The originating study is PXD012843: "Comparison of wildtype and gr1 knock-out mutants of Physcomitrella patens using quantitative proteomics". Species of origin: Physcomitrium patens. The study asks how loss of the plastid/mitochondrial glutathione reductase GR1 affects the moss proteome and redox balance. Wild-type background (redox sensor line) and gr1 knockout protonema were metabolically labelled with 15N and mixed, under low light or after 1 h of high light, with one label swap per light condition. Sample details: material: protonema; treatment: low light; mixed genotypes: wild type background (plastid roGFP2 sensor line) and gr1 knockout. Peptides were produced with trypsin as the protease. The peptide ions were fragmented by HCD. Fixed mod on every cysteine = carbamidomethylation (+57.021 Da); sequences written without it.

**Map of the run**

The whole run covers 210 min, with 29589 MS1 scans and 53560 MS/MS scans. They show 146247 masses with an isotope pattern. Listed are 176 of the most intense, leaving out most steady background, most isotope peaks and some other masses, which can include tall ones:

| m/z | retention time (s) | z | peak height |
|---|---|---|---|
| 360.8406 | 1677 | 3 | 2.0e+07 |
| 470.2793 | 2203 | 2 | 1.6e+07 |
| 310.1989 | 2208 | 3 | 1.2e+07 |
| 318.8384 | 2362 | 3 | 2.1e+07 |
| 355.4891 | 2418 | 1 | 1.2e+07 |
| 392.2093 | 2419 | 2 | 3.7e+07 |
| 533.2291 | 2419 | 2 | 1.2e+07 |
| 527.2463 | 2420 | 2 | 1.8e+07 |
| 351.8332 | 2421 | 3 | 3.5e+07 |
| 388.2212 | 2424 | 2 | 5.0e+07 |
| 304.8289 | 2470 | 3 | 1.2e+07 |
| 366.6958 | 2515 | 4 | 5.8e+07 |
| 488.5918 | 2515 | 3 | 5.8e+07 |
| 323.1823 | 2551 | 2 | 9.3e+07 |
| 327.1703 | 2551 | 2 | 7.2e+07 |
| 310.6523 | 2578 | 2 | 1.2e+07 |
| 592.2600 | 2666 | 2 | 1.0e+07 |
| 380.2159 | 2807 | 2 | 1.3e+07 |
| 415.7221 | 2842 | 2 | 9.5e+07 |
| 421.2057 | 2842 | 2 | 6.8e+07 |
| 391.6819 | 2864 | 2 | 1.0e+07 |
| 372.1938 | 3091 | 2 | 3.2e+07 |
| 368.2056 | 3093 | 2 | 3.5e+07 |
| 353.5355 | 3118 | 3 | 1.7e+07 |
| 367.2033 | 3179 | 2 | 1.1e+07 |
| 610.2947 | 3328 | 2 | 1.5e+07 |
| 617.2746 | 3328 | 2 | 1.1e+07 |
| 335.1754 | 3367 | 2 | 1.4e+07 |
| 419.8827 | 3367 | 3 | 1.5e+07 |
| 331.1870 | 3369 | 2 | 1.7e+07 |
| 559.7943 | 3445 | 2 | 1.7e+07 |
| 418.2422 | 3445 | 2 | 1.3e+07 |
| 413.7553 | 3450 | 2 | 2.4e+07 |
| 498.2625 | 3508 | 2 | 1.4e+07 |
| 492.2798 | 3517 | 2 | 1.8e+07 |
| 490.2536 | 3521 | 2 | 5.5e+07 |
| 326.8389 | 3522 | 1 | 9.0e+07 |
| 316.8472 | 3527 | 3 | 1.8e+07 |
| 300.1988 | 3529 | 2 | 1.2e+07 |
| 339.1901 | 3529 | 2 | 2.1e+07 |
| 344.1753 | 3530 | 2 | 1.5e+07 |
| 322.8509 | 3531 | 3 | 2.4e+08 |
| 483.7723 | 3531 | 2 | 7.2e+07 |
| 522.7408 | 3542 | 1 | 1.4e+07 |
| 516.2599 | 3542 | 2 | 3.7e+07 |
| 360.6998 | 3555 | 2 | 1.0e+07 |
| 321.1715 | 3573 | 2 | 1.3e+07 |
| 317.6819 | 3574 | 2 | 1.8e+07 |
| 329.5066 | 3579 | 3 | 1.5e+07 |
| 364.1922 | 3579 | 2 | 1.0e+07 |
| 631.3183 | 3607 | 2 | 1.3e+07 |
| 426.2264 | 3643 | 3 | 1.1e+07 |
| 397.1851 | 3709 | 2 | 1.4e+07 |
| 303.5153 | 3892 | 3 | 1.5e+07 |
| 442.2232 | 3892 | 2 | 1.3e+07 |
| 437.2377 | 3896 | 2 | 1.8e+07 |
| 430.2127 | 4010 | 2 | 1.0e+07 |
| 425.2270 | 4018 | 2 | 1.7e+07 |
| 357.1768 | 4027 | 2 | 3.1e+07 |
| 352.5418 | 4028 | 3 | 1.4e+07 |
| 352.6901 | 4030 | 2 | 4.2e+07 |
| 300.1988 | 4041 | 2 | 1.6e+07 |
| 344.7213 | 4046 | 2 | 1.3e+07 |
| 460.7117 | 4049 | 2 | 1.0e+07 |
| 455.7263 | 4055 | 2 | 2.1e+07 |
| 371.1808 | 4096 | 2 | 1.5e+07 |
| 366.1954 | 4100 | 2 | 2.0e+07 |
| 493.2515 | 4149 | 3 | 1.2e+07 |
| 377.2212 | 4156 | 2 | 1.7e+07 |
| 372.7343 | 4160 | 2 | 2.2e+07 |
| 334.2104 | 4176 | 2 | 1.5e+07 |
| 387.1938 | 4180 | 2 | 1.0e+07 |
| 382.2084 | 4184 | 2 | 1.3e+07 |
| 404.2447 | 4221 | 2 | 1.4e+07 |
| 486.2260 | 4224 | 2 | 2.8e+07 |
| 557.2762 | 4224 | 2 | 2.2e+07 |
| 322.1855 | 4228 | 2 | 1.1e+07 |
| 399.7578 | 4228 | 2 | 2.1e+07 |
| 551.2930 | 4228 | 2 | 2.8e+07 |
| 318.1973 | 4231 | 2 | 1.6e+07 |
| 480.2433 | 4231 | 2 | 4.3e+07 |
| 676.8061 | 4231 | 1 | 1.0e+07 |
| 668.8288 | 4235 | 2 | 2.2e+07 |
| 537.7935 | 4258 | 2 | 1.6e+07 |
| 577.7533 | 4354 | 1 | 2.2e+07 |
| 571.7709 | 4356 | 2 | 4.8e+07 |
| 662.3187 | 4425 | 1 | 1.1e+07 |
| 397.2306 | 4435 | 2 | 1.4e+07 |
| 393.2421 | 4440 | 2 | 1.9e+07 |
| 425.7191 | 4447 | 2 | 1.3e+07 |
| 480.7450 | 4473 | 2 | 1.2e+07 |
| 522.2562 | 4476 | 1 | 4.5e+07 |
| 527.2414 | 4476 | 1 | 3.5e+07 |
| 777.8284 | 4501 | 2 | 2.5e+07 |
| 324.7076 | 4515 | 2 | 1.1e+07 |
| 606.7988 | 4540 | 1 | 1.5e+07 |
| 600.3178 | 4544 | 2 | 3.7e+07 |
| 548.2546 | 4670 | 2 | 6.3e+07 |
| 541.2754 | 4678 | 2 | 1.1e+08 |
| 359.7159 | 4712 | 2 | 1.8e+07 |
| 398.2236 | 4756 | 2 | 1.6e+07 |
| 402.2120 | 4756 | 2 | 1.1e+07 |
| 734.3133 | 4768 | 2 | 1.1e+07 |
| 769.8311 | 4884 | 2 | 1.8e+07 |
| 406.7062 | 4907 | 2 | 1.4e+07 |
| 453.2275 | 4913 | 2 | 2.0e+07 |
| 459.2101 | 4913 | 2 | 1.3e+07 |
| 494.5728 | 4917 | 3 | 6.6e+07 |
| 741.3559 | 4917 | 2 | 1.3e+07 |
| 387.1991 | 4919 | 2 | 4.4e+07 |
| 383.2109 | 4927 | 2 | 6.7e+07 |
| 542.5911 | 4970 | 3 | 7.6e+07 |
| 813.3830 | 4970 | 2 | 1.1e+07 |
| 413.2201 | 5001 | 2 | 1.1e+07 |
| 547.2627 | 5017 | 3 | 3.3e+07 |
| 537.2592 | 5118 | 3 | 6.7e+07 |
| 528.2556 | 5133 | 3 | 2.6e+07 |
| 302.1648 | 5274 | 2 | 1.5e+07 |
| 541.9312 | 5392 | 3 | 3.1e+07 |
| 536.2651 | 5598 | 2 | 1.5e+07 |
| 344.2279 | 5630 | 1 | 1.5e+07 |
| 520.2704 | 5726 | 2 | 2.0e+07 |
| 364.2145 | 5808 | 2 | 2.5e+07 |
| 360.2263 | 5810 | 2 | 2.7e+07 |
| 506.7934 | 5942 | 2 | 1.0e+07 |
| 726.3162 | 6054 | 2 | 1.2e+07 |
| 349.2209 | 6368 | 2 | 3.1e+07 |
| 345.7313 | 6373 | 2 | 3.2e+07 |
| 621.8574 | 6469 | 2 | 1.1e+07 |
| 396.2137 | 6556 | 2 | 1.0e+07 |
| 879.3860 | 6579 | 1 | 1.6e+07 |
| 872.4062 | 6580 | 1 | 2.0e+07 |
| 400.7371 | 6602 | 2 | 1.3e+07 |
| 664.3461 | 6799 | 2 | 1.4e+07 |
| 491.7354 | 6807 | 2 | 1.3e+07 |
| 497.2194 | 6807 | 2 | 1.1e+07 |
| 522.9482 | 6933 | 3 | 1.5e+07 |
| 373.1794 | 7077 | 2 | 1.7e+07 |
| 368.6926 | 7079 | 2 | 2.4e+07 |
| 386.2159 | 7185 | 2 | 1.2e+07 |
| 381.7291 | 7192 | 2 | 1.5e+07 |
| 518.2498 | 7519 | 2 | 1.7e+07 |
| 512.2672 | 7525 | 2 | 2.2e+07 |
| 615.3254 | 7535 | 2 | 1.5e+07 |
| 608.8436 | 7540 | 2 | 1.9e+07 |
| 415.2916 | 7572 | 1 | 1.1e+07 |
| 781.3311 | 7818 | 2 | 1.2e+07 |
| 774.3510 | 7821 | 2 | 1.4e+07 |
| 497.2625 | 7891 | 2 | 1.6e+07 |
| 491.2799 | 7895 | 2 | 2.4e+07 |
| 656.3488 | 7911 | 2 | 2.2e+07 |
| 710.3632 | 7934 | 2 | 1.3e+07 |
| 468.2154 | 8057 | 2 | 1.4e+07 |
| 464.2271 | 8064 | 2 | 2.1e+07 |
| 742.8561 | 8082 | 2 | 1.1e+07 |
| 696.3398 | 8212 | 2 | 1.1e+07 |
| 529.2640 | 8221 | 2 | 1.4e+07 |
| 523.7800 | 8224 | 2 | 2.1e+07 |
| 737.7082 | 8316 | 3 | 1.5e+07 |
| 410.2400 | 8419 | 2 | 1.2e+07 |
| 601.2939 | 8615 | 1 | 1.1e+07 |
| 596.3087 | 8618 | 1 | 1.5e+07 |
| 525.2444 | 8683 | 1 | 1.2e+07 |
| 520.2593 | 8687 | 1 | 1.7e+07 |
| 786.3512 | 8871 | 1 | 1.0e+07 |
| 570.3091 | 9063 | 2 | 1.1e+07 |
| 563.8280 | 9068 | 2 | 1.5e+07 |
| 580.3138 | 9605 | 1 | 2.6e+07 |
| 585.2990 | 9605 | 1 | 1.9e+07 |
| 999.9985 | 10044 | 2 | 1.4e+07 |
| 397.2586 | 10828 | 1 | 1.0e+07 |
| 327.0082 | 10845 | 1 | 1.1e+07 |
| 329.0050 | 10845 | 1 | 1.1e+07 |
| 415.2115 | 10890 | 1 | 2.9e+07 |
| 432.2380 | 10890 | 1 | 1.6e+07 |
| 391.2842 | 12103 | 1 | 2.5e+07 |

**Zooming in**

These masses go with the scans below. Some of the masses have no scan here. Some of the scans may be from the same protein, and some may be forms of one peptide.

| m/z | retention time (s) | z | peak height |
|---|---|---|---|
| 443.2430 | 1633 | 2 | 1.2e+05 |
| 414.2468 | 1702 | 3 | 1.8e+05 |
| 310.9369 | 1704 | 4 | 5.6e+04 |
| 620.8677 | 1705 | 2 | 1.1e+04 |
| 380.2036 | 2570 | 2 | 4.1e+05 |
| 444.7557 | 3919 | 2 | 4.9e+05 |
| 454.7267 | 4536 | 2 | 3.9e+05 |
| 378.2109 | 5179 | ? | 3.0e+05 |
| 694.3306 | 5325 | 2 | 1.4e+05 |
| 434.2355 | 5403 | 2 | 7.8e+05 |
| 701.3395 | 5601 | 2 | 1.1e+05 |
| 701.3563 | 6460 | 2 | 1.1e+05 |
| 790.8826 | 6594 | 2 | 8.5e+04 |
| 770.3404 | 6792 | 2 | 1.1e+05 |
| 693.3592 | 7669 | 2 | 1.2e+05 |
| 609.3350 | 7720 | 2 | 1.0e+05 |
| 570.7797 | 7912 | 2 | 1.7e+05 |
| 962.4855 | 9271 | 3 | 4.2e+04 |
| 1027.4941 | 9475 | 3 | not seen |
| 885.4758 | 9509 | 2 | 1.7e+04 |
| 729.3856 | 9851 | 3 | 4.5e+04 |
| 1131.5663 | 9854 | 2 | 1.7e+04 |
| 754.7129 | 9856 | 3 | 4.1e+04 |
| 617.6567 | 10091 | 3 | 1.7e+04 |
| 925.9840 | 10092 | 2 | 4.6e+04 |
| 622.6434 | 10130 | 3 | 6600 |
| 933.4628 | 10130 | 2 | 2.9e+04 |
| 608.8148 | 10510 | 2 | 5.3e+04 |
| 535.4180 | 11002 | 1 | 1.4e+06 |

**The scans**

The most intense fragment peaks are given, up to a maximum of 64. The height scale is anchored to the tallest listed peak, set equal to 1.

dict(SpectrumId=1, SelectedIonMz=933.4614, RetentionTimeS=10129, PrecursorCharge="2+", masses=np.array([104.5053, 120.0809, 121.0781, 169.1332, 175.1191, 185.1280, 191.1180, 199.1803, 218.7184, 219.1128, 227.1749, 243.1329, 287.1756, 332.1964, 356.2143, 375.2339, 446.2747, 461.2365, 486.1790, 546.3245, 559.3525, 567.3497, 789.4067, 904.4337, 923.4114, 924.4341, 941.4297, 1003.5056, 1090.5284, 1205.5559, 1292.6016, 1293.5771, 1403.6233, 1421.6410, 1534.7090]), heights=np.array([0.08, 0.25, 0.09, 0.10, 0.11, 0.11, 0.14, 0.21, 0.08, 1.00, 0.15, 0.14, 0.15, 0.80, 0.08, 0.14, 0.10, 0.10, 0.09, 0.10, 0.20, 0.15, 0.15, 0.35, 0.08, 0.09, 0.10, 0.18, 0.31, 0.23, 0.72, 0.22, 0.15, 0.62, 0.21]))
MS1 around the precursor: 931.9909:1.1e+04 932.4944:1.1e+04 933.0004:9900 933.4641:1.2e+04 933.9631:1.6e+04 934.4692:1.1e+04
Fragment matches: y1 +R 175.12; y3 +SL 375.23; y4 +A 446.27; y5 +L 559.35; y7 +DD 789.41; y8 +D 904.43; y9 +V 1003.51; y10 +S 1090.53; y11 +D 1205.56; y12 +S 1292.60; y13 +E 1421.64; y14 +L 1534.71; b2 +FA 219.11; b3 +L 332.20; y13-H2O 1403.62; a2 191.12; internal AL 185.13; internal LL-CO 199.18; internal LL 227.17; internal LE 243.13; internal LLE 356.21; imm. F 120.08
Possible peptides:
1) FALLESDSVDDDLASLR (0.99)

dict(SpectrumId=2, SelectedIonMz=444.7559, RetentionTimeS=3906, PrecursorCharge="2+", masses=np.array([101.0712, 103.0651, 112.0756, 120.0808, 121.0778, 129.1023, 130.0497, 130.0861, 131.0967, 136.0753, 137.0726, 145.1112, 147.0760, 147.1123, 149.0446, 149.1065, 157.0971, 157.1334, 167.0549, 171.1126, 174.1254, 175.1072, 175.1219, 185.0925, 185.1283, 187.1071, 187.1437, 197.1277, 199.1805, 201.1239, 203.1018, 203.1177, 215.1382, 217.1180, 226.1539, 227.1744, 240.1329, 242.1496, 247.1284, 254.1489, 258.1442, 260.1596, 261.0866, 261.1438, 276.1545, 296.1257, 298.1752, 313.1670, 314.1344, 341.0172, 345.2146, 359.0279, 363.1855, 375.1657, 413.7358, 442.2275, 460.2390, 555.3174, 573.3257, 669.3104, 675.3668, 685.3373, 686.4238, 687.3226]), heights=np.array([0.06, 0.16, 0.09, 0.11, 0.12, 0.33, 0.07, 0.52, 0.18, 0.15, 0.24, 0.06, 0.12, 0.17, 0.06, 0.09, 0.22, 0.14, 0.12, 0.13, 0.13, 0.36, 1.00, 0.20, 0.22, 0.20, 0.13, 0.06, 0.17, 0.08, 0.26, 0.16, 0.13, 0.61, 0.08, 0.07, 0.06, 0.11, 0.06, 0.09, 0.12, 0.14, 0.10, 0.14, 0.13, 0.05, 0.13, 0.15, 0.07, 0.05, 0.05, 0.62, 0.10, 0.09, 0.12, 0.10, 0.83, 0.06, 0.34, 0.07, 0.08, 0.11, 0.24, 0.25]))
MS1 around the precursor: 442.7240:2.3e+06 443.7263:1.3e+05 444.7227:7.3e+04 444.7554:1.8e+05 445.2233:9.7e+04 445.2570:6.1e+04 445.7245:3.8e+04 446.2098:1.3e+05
Fragment matches: y1 +K 147.11; y2 +E 276.15; y3 +S 363.19; y4 +P 460.24; y5 +L 573.33; b2 +TT 203.10; y1-H2O 129.10; y1-NH3 130.09; y2-H2O 258.14; y4-H2O 442.23; y5-H2O 555.32; b2-H2O 185.09; b3-H2O 298.18; a2 175.11; internal PSE-H2O 296.13; internal PSE 314.13
Possible peptides:
1) TTILPSEK (0.99)

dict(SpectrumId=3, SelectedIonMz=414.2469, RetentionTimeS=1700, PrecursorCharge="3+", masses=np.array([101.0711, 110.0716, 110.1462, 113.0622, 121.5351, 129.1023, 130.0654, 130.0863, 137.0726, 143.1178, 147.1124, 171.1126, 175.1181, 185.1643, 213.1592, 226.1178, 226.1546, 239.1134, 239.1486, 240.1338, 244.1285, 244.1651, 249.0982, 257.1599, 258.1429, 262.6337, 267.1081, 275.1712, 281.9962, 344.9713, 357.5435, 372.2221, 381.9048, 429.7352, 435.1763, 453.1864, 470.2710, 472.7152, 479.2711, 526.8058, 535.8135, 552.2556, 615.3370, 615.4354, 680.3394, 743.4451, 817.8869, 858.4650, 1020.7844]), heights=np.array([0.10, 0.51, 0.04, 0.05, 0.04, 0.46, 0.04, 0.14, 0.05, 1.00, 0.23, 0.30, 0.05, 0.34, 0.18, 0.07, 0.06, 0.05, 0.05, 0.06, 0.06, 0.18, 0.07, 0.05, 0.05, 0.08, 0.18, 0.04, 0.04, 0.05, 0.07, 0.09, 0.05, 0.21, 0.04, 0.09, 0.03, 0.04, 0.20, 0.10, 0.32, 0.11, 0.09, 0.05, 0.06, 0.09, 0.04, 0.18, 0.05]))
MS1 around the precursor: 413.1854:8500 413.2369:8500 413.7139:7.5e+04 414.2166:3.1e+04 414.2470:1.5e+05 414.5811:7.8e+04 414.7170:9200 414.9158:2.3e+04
Fragment matches: y1 +K 147.11; y2 +P 244.17; y6 743.45; y6++ 372.22; y7 +D 858.47; y7++ 429.74; y8++ +V 479.27; y9++ +L 535.81; y9+++ 357.54; b2 +AV 171.11; y1-H2O 129.10; y1-NH3 130.09; y2-H2O 226.15; y8-H2O++ 470.27; y9-H2O++ 526.81; a2 143.12; internal VL-CO 185.16; internal VL 213.16; internal DK 244.13; internal QK 257.16; imm. Q 101.07
Possible peptides:
1) AVLVDKDQKPK (0.99)

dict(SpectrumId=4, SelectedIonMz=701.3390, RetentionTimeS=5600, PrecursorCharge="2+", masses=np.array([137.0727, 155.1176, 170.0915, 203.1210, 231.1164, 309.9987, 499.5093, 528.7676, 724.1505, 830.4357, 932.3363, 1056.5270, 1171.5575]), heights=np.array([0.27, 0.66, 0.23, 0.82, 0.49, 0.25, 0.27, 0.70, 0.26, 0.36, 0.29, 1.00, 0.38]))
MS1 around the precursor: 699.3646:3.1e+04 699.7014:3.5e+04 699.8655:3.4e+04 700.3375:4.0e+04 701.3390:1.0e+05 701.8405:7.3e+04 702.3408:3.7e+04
Fragment matches: y7 830.44; y9 +PE 1056.53; y9++ 528.77; y10 +D 1171.56; b2 +VM 231.12; a2 203.12
Possible peptides:
1) VMDPENLNENVK (0.90)

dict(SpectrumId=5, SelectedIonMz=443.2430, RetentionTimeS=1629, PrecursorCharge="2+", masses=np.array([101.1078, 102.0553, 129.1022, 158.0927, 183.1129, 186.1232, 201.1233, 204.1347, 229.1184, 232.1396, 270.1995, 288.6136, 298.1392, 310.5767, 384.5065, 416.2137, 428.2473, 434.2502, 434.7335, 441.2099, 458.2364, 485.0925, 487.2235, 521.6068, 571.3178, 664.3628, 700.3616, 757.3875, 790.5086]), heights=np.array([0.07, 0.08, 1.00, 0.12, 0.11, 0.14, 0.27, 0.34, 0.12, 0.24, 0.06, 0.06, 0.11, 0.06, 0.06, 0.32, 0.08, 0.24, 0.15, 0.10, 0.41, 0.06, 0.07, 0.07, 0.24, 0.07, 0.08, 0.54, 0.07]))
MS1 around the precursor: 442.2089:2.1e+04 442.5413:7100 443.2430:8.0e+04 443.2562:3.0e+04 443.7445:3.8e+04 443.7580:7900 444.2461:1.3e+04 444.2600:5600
Fragment matches: y2 +GR 232.14; y4 +PE 458.24; y5 +L 571.32; y6 +E 700.36; y7 +G 757.39; b2 +KG 186.12; b4 +EL 428.25; y1-NH3 158.09; y4-NH3 441.21; b3-NH3 298.14; a1 101.11; precursor-NH3++ 434.73; imm. E 102.06
Possible peptides:
1) KGELPEGR (0.99)

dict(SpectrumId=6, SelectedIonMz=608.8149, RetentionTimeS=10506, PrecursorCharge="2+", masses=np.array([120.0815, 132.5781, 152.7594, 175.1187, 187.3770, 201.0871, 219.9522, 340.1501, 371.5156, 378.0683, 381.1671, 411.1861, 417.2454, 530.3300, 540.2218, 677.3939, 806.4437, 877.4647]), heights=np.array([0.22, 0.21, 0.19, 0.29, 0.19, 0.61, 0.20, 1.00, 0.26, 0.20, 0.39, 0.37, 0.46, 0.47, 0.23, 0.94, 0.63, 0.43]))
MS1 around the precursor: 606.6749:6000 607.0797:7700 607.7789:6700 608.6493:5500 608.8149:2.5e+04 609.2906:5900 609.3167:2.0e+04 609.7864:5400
Fragment matches: y1 +R 175.12; y3 +LE 417.25; y4 +I 530.33; y5 +F 677.39; y6 +E 806.44; y7 +A 877.46; b3 +(pyro)-QEV 340.15; b4 +A 411.19; b5 +E 540.22; internal AE 201.09; imm. F 120.08
Possible peptides:
1) (pyro)-QEVAEFILER (0.99)

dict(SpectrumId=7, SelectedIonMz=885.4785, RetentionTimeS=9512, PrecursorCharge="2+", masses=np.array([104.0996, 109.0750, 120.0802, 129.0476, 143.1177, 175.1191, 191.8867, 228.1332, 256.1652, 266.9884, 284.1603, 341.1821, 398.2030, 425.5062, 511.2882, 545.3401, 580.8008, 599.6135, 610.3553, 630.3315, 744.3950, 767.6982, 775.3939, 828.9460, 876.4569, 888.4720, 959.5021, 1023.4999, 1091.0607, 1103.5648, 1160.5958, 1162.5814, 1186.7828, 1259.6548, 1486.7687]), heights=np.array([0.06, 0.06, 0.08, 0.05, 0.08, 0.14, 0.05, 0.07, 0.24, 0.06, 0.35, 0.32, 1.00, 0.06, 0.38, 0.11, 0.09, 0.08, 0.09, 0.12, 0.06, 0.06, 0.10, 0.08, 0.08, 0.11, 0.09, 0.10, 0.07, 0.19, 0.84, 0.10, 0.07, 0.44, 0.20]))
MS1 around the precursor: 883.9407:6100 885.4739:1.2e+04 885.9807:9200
Fragment matches: y1 +R 175.12; y4 +ELK 545.34; y6 +DD 775.39; y7 +L 888.47; y8 +A 959.50; y10 +GS 1103.56; y11 +G 1160.60; y11++ 580.80; y12 +V 1259.65; y12++ 630.33; y15 +GGL 1486.77; y17++ +GI 828.95; b3 +(ac)-AGI 284.16; b4 +G 341.18; b5 +G 398.20; b6 +L 511.29; b7 +V 610.36; a3 256.17; precursor-H2O++ 876.46; internal GIG 228.13
Possible peptides:
1) (ac)-AGIGGLVGGSALDDELKR (0.99)

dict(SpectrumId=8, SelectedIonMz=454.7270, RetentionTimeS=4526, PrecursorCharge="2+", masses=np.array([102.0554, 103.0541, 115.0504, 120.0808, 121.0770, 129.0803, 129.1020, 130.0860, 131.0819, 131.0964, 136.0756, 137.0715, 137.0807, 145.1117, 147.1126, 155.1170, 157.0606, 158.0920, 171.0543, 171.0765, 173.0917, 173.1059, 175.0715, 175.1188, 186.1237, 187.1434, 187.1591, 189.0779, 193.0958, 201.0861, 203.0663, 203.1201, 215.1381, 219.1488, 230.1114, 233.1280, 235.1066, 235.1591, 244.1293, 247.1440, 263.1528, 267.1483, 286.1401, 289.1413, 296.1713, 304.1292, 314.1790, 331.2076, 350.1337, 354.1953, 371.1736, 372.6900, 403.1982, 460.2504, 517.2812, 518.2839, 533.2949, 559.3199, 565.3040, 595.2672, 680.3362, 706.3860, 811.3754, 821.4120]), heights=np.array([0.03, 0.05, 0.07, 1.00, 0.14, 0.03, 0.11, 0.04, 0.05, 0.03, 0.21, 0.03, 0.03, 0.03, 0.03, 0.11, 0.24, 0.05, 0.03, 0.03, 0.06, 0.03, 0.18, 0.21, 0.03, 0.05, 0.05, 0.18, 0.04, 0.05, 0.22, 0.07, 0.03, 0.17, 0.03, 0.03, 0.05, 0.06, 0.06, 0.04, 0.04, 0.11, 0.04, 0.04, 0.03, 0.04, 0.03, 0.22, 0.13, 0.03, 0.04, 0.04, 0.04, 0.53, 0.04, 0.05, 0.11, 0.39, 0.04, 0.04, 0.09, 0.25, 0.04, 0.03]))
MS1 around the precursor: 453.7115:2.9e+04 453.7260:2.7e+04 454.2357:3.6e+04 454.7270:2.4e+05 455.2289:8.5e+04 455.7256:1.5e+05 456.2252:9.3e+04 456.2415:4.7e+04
Fragment matches: y1 +R 175.12; y3 +GV 331.21; y4 +E 460.25; y5 +V 559.32; y6 +F 706.39; y7 +D 821.41; b2 +SD 203.07; b3 +F 350.13; y1-NH3 158.09; y3-NH3 314.18; a2 175.07; internal FV-CO 219.15; internal FV 247.14; internal VEG 286.14; imm. E 102.06; imm. F 120.08
Possible peptides:
1) SDFVEGVR (0.99)

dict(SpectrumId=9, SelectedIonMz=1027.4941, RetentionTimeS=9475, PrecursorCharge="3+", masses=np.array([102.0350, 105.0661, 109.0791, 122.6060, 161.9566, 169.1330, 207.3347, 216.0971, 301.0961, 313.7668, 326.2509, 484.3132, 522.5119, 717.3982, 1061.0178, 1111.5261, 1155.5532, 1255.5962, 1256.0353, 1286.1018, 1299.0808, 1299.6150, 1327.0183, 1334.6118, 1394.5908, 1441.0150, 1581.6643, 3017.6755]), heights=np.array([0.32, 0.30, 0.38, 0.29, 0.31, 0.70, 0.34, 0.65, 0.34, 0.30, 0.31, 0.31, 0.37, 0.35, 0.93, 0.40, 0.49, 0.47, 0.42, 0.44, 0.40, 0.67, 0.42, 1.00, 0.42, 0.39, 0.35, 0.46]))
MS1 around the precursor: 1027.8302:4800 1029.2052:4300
Fragment matches: y17++ 1061.02; y18++ +T 1111.53; y21++ +NSS 1255.60; y23++ +AS 1334.61; b2 +SQ 216.10
Possible peptides:
1) SQPVASNSSTPYPFNESEIDRELNELR isolated at M+1 (0.60)

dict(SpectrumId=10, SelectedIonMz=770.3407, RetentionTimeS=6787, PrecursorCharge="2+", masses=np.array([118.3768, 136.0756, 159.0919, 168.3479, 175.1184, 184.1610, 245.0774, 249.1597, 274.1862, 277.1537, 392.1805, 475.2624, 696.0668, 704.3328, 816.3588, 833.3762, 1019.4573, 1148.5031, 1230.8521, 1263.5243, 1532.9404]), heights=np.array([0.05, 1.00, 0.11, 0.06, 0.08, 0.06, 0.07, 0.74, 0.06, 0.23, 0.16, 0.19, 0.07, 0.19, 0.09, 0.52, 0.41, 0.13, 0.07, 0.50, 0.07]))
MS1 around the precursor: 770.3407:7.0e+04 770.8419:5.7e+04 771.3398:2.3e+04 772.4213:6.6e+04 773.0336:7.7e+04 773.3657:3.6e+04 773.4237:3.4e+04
Fragment matches: y1 +R 175.12; y2 +V 274.19; y4 +SN 475.26; y6 +ND 704.33; y7 +E 833.38; y8 +W 1019.46; y9 +E 1148.50; y10 +D 1263.52; b2 +YL 277.15; b3 +D 392.18; y7-NH3 816.36; a2 249.16; internal DE 245.08; imm. Y 136.08; imm. W 159.09
Possible peptides:
1) YLDEWENDSNVR (0.99)

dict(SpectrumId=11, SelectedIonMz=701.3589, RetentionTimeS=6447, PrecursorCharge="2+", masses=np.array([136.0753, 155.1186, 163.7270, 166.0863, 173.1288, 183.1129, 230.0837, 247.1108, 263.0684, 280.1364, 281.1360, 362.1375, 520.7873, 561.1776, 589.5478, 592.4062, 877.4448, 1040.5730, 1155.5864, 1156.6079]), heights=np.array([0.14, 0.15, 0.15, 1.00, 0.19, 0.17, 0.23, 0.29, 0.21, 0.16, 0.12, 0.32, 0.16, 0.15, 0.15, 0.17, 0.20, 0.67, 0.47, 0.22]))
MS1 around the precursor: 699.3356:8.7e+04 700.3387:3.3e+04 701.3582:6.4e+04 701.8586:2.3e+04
Fragment matches: y9 1040.57; y9++ 520.79; b2 +VM(ox) 247.11; b3 +D 362.14; b2-CH4SO 183.11
Possible peptides:
1) VM(ox)DPENLNLNVK (0.60)

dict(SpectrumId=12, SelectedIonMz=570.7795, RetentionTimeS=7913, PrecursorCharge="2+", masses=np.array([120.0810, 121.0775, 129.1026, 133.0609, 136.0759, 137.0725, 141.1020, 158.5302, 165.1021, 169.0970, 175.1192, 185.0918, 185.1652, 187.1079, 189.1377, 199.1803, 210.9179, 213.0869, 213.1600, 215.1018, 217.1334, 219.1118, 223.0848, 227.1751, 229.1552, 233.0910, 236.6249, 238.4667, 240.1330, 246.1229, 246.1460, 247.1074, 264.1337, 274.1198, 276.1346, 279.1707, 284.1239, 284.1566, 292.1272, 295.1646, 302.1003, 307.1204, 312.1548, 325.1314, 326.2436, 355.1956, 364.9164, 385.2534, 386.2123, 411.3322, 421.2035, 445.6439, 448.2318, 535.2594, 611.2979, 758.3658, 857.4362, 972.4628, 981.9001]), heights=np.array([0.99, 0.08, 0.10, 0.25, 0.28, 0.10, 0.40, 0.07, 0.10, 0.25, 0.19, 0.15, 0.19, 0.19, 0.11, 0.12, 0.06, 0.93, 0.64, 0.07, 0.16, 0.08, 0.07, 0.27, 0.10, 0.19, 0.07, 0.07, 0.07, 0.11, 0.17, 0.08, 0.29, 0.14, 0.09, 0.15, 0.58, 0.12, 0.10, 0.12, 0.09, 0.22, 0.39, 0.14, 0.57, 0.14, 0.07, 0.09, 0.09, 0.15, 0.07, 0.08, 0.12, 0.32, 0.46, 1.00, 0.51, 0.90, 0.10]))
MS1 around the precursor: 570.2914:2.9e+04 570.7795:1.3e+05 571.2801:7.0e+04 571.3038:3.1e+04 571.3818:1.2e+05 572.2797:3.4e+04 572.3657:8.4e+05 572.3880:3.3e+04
Fragment matches: y1 +R 175.12; y3 +CL 448.23; y4 +Y 611.30; y5 +F 758.37; y6 +V 857.44; y7 +D 972.46; y8++ +P 535.26; b2 +AP 169.10; b3 +D 284.12; a2 141.10; internal PD-CO 185.09; internal DV-CO 187.11; internal PD 213.09; internal DV 215.10; internal CL 274.12; internal PDV 312.15; imm. F 120.08; imm. Y 136.08
Possible peptides:
1) APDVFYCLR (0.99)

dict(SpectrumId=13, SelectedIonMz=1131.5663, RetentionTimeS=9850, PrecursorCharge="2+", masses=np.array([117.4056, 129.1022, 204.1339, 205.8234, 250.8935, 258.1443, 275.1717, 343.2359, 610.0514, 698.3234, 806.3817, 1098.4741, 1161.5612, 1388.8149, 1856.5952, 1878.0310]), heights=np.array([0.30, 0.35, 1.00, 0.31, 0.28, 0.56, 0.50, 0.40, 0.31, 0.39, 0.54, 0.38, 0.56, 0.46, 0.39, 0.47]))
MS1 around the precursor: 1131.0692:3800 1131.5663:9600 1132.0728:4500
Fragment matches: y2 +GK 204.13; y3 +A 275.17; y8 806.38; y11 +NQL 1161.56; b3 +VSA 258.14; y1-H2O 129.10
Possible peptides:
1) VSALEAESEALNQLSTDDLAGK isolated at M+1 (0.60)

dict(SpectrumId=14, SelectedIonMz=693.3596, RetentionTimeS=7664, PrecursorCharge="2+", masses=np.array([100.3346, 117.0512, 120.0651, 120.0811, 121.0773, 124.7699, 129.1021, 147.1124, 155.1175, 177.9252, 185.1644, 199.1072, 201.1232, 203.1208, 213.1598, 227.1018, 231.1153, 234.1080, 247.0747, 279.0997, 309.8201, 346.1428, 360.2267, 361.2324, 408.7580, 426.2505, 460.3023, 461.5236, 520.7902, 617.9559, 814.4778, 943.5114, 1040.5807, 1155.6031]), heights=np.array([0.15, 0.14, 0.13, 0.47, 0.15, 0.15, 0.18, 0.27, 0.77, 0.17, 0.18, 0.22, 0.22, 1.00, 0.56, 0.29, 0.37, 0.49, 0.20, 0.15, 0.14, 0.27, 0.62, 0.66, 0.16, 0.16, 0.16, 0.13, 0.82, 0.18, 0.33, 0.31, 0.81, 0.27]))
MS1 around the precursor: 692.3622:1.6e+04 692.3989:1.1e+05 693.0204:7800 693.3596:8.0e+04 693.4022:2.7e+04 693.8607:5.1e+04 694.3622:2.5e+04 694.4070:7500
Fragment matches: y1 +K 147.11; y3 +NV 360.23; y7 814.48; y8 +E 943.51; y9 +P 1040.58; y9++ 520.79; y10 +D 1155.60; b2 +VM 231.12; b3 +D 346.14; y1-H2O 129.10; a2 203.12; internal PE-CO 199.11; internal PE 227.10; internal MD 247.07
Possible peptides:
1) VMDPENLNLNVK (0.99)

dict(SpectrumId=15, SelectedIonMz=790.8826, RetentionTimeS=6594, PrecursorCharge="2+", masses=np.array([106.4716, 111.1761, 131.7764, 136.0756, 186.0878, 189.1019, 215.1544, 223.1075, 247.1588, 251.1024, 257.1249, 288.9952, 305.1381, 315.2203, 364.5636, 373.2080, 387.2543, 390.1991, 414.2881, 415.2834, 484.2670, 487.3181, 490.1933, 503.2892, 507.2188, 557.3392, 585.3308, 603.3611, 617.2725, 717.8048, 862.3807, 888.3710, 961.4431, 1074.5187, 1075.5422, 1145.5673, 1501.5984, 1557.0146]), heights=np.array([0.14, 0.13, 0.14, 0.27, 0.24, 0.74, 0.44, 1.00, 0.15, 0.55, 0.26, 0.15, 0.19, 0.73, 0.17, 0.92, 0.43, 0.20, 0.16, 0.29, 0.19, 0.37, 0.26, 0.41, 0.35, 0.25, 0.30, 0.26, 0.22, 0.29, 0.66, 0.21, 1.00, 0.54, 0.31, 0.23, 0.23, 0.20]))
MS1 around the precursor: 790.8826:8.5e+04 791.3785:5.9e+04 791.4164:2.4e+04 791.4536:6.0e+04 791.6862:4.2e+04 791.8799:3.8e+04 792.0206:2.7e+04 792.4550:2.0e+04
Fragment matches: y3 +PEK 373.21; y5 +ED 617.27; y8 +SSA 862.38; y9 +V 961.44; y10 +I 1074.52; y11 +A 1145.57; b2 +SY 251.10; b5 +ANA 507.22; b5-NH3 490.19; a2 223.11; internal AN 186.09; internal ANA 257.12; imm. Y 136.08
Possible peptides:
1) SYANAIVSSAEDPEK (0.90)

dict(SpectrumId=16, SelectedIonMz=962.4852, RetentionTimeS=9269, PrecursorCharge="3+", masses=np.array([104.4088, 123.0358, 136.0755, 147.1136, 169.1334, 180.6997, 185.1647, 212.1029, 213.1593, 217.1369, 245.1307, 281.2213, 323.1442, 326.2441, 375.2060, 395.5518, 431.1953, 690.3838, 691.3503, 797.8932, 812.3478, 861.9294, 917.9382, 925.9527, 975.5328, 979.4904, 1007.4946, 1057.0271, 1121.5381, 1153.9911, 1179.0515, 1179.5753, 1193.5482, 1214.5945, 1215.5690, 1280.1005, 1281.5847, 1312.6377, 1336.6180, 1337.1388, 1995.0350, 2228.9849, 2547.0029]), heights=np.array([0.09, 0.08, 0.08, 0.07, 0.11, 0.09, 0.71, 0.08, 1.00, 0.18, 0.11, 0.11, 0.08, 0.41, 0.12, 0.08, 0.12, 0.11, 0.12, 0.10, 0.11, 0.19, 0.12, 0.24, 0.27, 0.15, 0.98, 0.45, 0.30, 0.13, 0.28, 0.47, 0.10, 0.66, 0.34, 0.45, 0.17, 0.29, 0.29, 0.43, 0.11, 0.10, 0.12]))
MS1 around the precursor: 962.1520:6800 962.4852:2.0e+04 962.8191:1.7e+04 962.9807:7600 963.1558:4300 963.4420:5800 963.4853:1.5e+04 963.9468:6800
Fragment matches: y6 690.38; y8 +ER 975.53; y11++ +YQD 691.35; y13++ +NV 797.89; y14++ +Q 861.93; y15++ +Q 925.95; y16++ +Y 1007.49; y17++ +V 1057.03; y18++ +E 1121.54; y19++ +D 1179.05; y20++ +A 1214.59; y21++ +M 1280.10; y22++ +L 1336.62; b2 +IV 213.16; b3 +L 326.24; a2 185.16; internal LM-CO 217.14; internal LM 245.13; internal LMAD 431.20; imm. Y 136.08
Possible peptides:
1) IVLMADEVYQQNVYQDERPFISAR isolated at M+1 (0.99)

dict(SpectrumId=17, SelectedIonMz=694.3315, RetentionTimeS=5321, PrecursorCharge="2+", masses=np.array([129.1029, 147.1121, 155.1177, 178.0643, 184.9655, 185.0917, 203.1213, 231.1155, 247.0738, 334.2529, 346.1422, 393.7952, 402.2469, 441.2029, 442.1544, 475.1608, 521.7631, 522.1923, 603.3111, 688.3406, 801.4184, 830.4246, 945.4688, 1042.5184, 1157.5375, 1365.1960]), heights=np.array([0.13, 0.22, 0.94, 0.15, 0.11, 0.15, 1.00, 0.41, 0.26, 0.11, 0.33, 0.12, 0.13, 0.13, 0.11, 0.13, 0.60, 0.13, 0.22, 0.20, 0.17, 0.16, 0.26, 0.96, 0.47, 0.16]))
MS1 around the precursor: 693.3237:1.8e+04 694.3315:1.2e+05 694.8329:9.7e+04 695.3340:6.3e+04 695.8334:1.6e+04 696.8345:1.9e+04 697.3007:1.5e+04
Fragment matches: y1 +K 147.11; y5 603.31; y7 +NL 830.42; y8 +D 945.47; y9 +P 1042.52; y9++ 521.76; y10 +D 1157.54; b2 +VM 231.12; b3 +D 346.14; y1-H2O 129.10; a2 203.12; internal MD 247.07; internal DPDN 442.15
Possible peptides:
1) VMDPDNLNENVK (0.99)

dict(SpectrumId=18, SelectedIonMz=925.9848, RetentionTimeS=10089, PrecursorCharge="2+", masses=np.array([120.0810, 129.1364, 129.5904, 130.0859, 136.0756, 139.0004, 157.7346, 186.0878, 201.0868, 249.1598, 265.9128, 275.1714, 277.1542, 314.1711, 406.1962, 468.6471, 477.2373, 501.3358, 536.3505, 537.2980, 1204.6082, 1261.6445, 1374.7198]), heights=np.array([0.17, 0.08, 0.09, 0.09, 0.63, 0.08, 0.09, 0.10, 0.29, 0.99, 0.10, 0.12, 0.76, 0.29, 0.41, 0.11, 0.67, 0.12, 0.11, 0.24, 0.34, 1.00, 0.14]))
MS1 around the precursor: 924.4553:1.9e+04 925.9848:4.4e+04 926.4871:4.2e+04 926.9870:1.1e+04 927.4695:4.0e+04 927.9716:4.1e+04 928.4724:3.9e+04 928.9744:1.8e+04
Fragment matches: y2 +QK 275.17; y4 +LI 501.34; y10 1204.61; y11 +G 1261.64; y12 +I 1374.72; b2 +YI 277.15; b3 +E 406.20; b4 +A 477.24; y1-NH3 130.09; a2 249.16; internal EA 201.09; internal IEA 314.17; imm. F 120.08; imm. Y 136.08
Possible peptides:
1) YIEAIGPESFENLIQK (0.90)

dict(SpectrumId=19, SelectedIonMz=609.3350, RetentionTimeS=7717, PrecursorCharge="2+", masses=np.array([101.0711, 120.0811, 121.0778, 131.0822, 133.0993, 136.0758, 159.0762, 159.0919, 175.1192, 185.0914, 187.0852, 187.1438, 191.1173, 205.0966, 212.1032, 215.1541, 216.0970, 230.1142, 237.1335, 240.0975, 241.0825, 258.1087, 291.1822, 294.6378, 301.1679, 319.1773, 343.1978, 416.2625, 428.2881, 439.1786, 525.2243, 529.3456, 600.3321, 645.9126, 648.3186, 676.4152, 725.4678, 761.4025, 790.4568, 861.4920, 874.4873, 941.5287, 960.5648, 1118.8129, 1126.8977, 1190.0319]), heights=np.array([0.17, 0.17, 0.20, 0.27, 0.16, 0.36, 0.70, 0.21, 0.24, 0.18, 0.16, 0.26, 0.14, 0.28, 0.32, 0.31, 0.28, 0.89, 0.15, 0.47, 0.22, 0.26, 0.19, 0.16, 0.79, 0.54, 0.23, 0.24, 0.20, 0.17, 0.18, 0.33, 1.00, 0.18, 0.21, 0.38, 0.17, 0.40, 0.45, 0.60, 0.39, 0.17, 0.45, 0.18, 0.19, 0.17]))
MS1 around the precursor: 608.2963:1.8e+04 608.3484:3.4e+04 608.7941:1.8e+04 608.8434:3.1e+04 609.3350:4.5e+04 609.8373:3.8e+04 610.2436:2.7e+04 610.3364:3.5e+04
Fragment matches: y1 +R 175.12; y3 +LQ 416.26; y4 +I 529.35; y5 +F 676.42; y6 +N 790.46; y7 +A 861.49; y8 +V 960.56; b2 +QE 258.11; b2-H2O 240.10; b2-NH3 241.08; a1 101.07; a2 230.11; precursor-H2O++ 600.33; imm. F 120.08
Possible peptides:
1) QEVANFILQR (0.99)

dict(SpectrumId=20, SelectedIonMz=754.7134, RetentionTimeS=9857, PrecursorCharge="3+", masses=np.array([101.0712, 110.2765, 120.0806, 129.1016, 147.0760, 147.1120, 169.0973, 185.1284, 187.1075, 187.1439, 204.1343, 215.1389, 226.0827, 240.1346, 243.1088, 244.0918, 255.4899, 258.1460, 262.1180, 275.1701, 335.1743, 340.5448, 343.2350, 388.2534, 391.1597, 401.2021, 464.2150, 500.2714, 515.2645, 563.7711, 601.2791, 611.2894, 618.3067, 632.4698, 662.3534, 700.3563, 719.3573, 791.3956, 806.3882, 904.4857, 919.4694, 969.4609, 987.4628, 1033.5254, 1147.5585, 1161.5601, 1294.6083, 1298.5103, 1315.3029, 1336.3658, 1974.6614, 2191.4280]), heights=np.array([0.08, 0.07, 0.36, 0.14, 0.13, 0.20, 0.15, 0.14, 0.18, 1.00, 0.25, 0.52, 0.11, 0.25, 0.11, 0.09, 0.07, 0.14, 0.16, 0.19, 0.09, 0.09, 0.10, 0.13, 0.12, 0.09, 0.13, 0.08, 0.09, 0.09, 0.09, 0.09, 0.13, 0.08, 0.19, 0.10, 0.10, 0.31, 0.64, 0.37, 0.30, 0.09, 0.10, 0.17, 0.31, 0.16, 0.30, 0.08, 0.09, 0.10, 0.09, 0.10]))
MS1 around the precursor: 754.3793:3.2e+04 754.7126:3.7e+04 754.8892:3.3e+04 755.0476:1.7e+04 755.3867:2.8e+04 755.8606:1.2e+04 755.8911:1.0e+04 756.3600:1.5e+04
Fragment matches: y1 +K 147.11; y2 +G 204.13; y3 +A 275.17; y4 +L 388.25; y6 +DD 618.31; y7 +T 719.36; y8 +S 806.39; y9 +L 919.47; y11 +NQ 1161.56; b2 +VS 187.11; b3 +A 258.15; b5 +LE 500.27; b7 +AE 700.36; b10 +SEA 987.46; y1-H2O 129.10; y6-NH3 601.28; y10-H2O++ 515.26; b2-H2O 169.10; b3-H2O 240.13; b10-H2O 969.46; internal SALE 401.20; imm. Q 101.07
Possible peptides:
1) VSALEAESEALNQLSTDDLAGK isolated at M+1 (0.99)

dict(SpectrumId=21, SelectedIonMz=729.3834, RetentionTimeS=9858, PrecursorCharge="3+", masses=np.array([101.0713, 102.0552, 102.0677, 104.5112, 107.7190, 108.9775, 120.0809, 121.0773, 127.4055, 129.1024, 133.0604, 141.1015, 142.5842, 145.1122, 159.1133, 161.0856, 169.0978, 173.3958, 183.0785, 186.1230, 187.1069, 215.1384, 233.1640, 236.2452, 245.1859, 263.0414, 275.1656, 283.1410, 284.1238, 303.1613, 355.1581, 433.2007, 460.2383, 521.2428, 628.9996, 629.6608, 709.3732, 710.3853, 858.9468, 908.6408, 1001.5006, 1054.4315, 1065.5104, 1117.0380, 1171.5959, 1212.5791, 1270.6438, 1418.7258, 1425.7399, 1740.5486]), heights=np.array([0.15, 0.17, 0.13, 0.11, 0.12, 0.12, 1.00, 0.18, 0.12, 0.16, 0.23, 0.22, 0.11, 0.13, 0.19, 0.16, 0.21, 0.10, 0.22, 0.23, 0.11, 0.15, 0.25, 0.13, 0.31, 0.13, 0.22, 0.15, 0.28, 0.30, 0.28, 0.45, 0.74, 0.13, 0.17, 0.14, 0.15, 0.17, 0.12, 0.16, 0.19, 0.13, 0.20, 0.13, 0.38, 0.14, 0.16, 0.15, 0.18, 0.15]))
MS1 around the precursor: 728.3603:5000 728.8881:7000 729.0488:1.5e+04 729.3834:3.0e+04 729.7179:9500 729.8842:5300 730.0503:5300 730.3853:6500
Fragment matches: y4 460.24; y9 1001.50; y11 +GL 1171.60; y13++ +FV 709.37; y16++ +DAL 858.95; y18+++ +PA 629.00; b2 +VS 187.11; y1-H2O 129.10; b2-H2O 169.10; b3-H2O 283.14; b3-NH3 284.12; a2 159.11; internal PADA 355.16; imm. E 102.06; imm. F 120.08
Possible peptides:
1) VSNPADALFVGLGTHFVPSEK isolated at M+1 (0.90)

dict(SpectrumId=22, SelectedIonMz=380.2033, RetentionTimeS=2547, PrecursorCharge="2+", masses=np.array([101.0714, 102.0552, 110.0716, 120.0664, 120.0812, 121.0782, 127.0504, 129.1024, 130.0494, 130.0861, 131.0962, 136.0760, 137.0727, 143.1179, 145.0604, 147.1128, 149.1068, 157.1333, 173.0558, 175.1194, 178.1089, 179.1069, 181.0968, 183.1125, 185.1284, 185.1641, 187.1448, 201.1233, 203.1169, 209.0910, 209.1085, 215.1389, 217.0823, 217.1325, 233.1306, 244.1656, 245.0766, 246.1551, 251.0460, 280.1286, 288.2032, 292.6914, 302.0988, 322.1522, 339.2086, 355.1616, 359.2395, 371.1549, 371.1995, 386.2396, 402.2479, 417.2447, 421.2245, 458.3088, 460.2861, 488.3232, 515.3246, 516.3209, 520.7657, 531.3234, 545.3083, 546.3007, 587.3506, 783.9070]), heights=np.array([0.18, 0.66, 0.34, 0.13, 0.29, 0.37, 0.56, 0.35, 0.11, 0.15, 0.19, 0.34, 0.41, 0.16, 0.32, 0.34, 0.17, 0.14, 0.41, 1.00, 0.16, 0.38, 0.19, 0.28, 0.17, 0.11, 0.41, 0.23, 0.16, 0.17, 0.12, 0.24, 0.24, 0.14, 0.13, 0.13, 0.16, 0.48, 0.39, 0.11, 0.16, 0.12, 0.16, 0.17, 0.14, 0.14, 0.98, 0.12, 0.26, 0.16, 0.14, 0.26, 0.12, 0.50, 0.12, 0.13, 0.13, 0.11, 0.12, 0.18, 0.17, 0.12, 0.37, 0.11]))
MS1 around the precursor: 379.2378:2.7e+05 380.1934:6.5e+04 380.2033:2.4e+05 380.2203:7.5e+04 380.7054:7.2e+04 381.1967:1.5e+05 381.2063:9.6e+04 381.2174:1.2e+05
Fragment matches: y1 +R 175.12; y2 +A 246.16; y3 +L 359.24; y4 +V 458.31; y5 +E 587.35; b2 +GD 173.06; b3 +E 302.10; a2 145.06; precursor-H2O++ 371.20; imm. E 102.06
Possible peptides:
1) GDEVLAR (0.95)

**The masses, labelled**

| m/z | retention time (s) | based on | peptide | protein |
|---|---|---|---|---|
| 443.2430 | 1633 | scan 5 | KGELPEGR | Uncharacterized protein (A0A2K1KBK5) |
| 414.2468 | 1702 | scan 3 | AVLVDKDQKPK | 3-hydroxyisobutyryl-CoA hydrolase (A9SE82) |
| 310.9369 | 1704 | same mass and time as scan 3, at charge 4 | AVLVDKDQKPK | 3-hydroxyisobutyryl-CoA hydrolase (A9SE82) |
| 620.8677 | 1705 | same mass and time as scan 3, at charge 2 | AVLVDKDQKPK | 3-hydroxyisobutyryl-CoA hydrolase (A9SE82) |
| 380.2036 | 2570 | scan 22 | GDEVLAR | Uncharacterized protein (A0A2K1KBK5) |
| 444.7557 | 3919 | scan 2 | TTILPSEK | Aminotransferase class I/classII large domain-containing protein (A9TW32) |
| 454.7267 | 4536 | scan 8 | SDFVEGVR | 3-hydroxyisobutyryl-CoA hydrolase (A9SE82) |
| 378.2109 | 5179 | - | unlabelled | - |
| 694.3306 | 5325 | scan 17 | VMDPDNLNENVK | a variant or close relative of Aminotransferase class I/classII large domain-containing protein (A9TW32) |
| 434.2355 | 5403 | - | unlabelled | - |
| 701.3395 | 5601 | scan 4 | VMDPENLNENVK | Aminotransferase class I/classII large domain-containing protein (A9TW32) |
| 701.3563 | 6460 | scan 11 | VM(ox)DPENLNLNVK (uncertain) | a variant or close relative of Aminotransferase class I/classII large domain-containing protein (A9TW32), if the peptide is right |
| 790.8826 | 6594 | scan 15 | SYANAIVSSAEDPEK | Uncharacterized protein (A0A2K1KBK5) |
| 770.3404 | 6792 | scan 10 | YLDEWENDSNVR | 3-hydroxyisobutyryl-CoA hydrolase (A9SE82) |
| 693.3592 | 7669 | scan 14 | VMDPENLNLNVK | a variant or close relative of Aminotransferase class I/classII large domain-containing protein (A9TW32) |
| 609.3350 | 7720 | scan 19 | QEVANFILQR | Aminotransferase class I/classII large domain-containing protein (A9TW32) |
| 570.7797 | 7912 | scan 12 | APDVFYCLR | Aminotransferase class I/classII large domain-containing protein (A9TW32) |
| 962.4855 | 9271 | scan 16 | IVLMADEVYQQNVYQDERPFISAR isolated at M+1 | Aminotransferase class I/classII large domain-containing protein (A9TW32) |
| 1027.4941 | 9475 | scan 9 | SQPVASNSSTPYPFNESEIDRELNELR isolated at M+1 (uncertain) | Uncharacterized protein (A0A2K1KBK5), if the peptide is right |
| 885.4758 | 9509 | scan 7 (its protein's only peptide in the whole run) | (ac)-AGIGGLVGGSALDDELKR | RRM domain-containing protein (A0A7I4AA15) (rests on one peptide) |
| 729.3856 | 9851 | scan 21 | VSNPADALFVGLGTHFVPSEK isolated at M+1 | 3-hydroxyisobutyryl-CoA hydrolase (A9SE82) |
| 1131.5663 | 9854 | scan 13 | VSALEAESEALNQLSTDDLAGK isolated at M+1 (uncertain) | Uncharacterized protein (A0A2K1KBK5), if the peptide is right |
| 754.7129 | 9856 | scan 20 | VSALEAESEALNQLSTDDLAGK isolated at M+1 | Uncharacterized protein (A0A2K1KBK5) |
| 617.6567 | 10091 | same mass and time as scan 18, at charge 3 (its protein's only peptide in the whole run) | YIEAIGPESFENLIQK | HVA22-like protein (A9U1L2) (rests on one peptide) |
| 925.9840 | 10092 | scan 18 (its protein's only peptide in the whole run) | YIEAIGPESFENLIQK | HVA22-like protein (A9U1L2) (rests on one peptide) |
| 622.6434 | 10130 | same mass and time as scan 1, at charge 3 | FALLESDSVDDDLASLR | Uncharacterized protein (A0A2K1KBK5) |
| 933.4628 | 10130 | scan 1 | FALLESDSVDDDLASLR | Uncharacterized protein (A0A2K1KBK5) |
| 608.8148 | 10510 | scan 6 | (pyro)-QEVAEFILER | a variant or close relative of Aminotransferase class I/classII large domain-containing protein (A9TW32) |
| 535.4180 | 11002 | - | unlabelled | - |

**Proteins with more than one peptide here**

- Scans 1, 5, 15, 20 and 22: 5 peptides of Uncharacterized protein (LOC112284824, A0A2K1KBK5). These scans cover residues 115-129, 184-190, 277-315 and 325-332 of its 365 residues. Scans 9 and 13 may belong here too.
- Scans 2, 4, 6, 12, 14, 16, 17 and 19: 8 peptides of Aminotransferase class I/classII large domain-containing protein (LOC112293257, A9TW32) or of its close relatives. Scan 11 may belong here too.
- Scans 3, 8, 10 and 21: 4 peptides of 3-hydroxyisobutyryl-CoA hydrolase (LOC112291583, A9SE82). These scans cover residues 43-54, 178-198 and 338-356 of its 391 residues.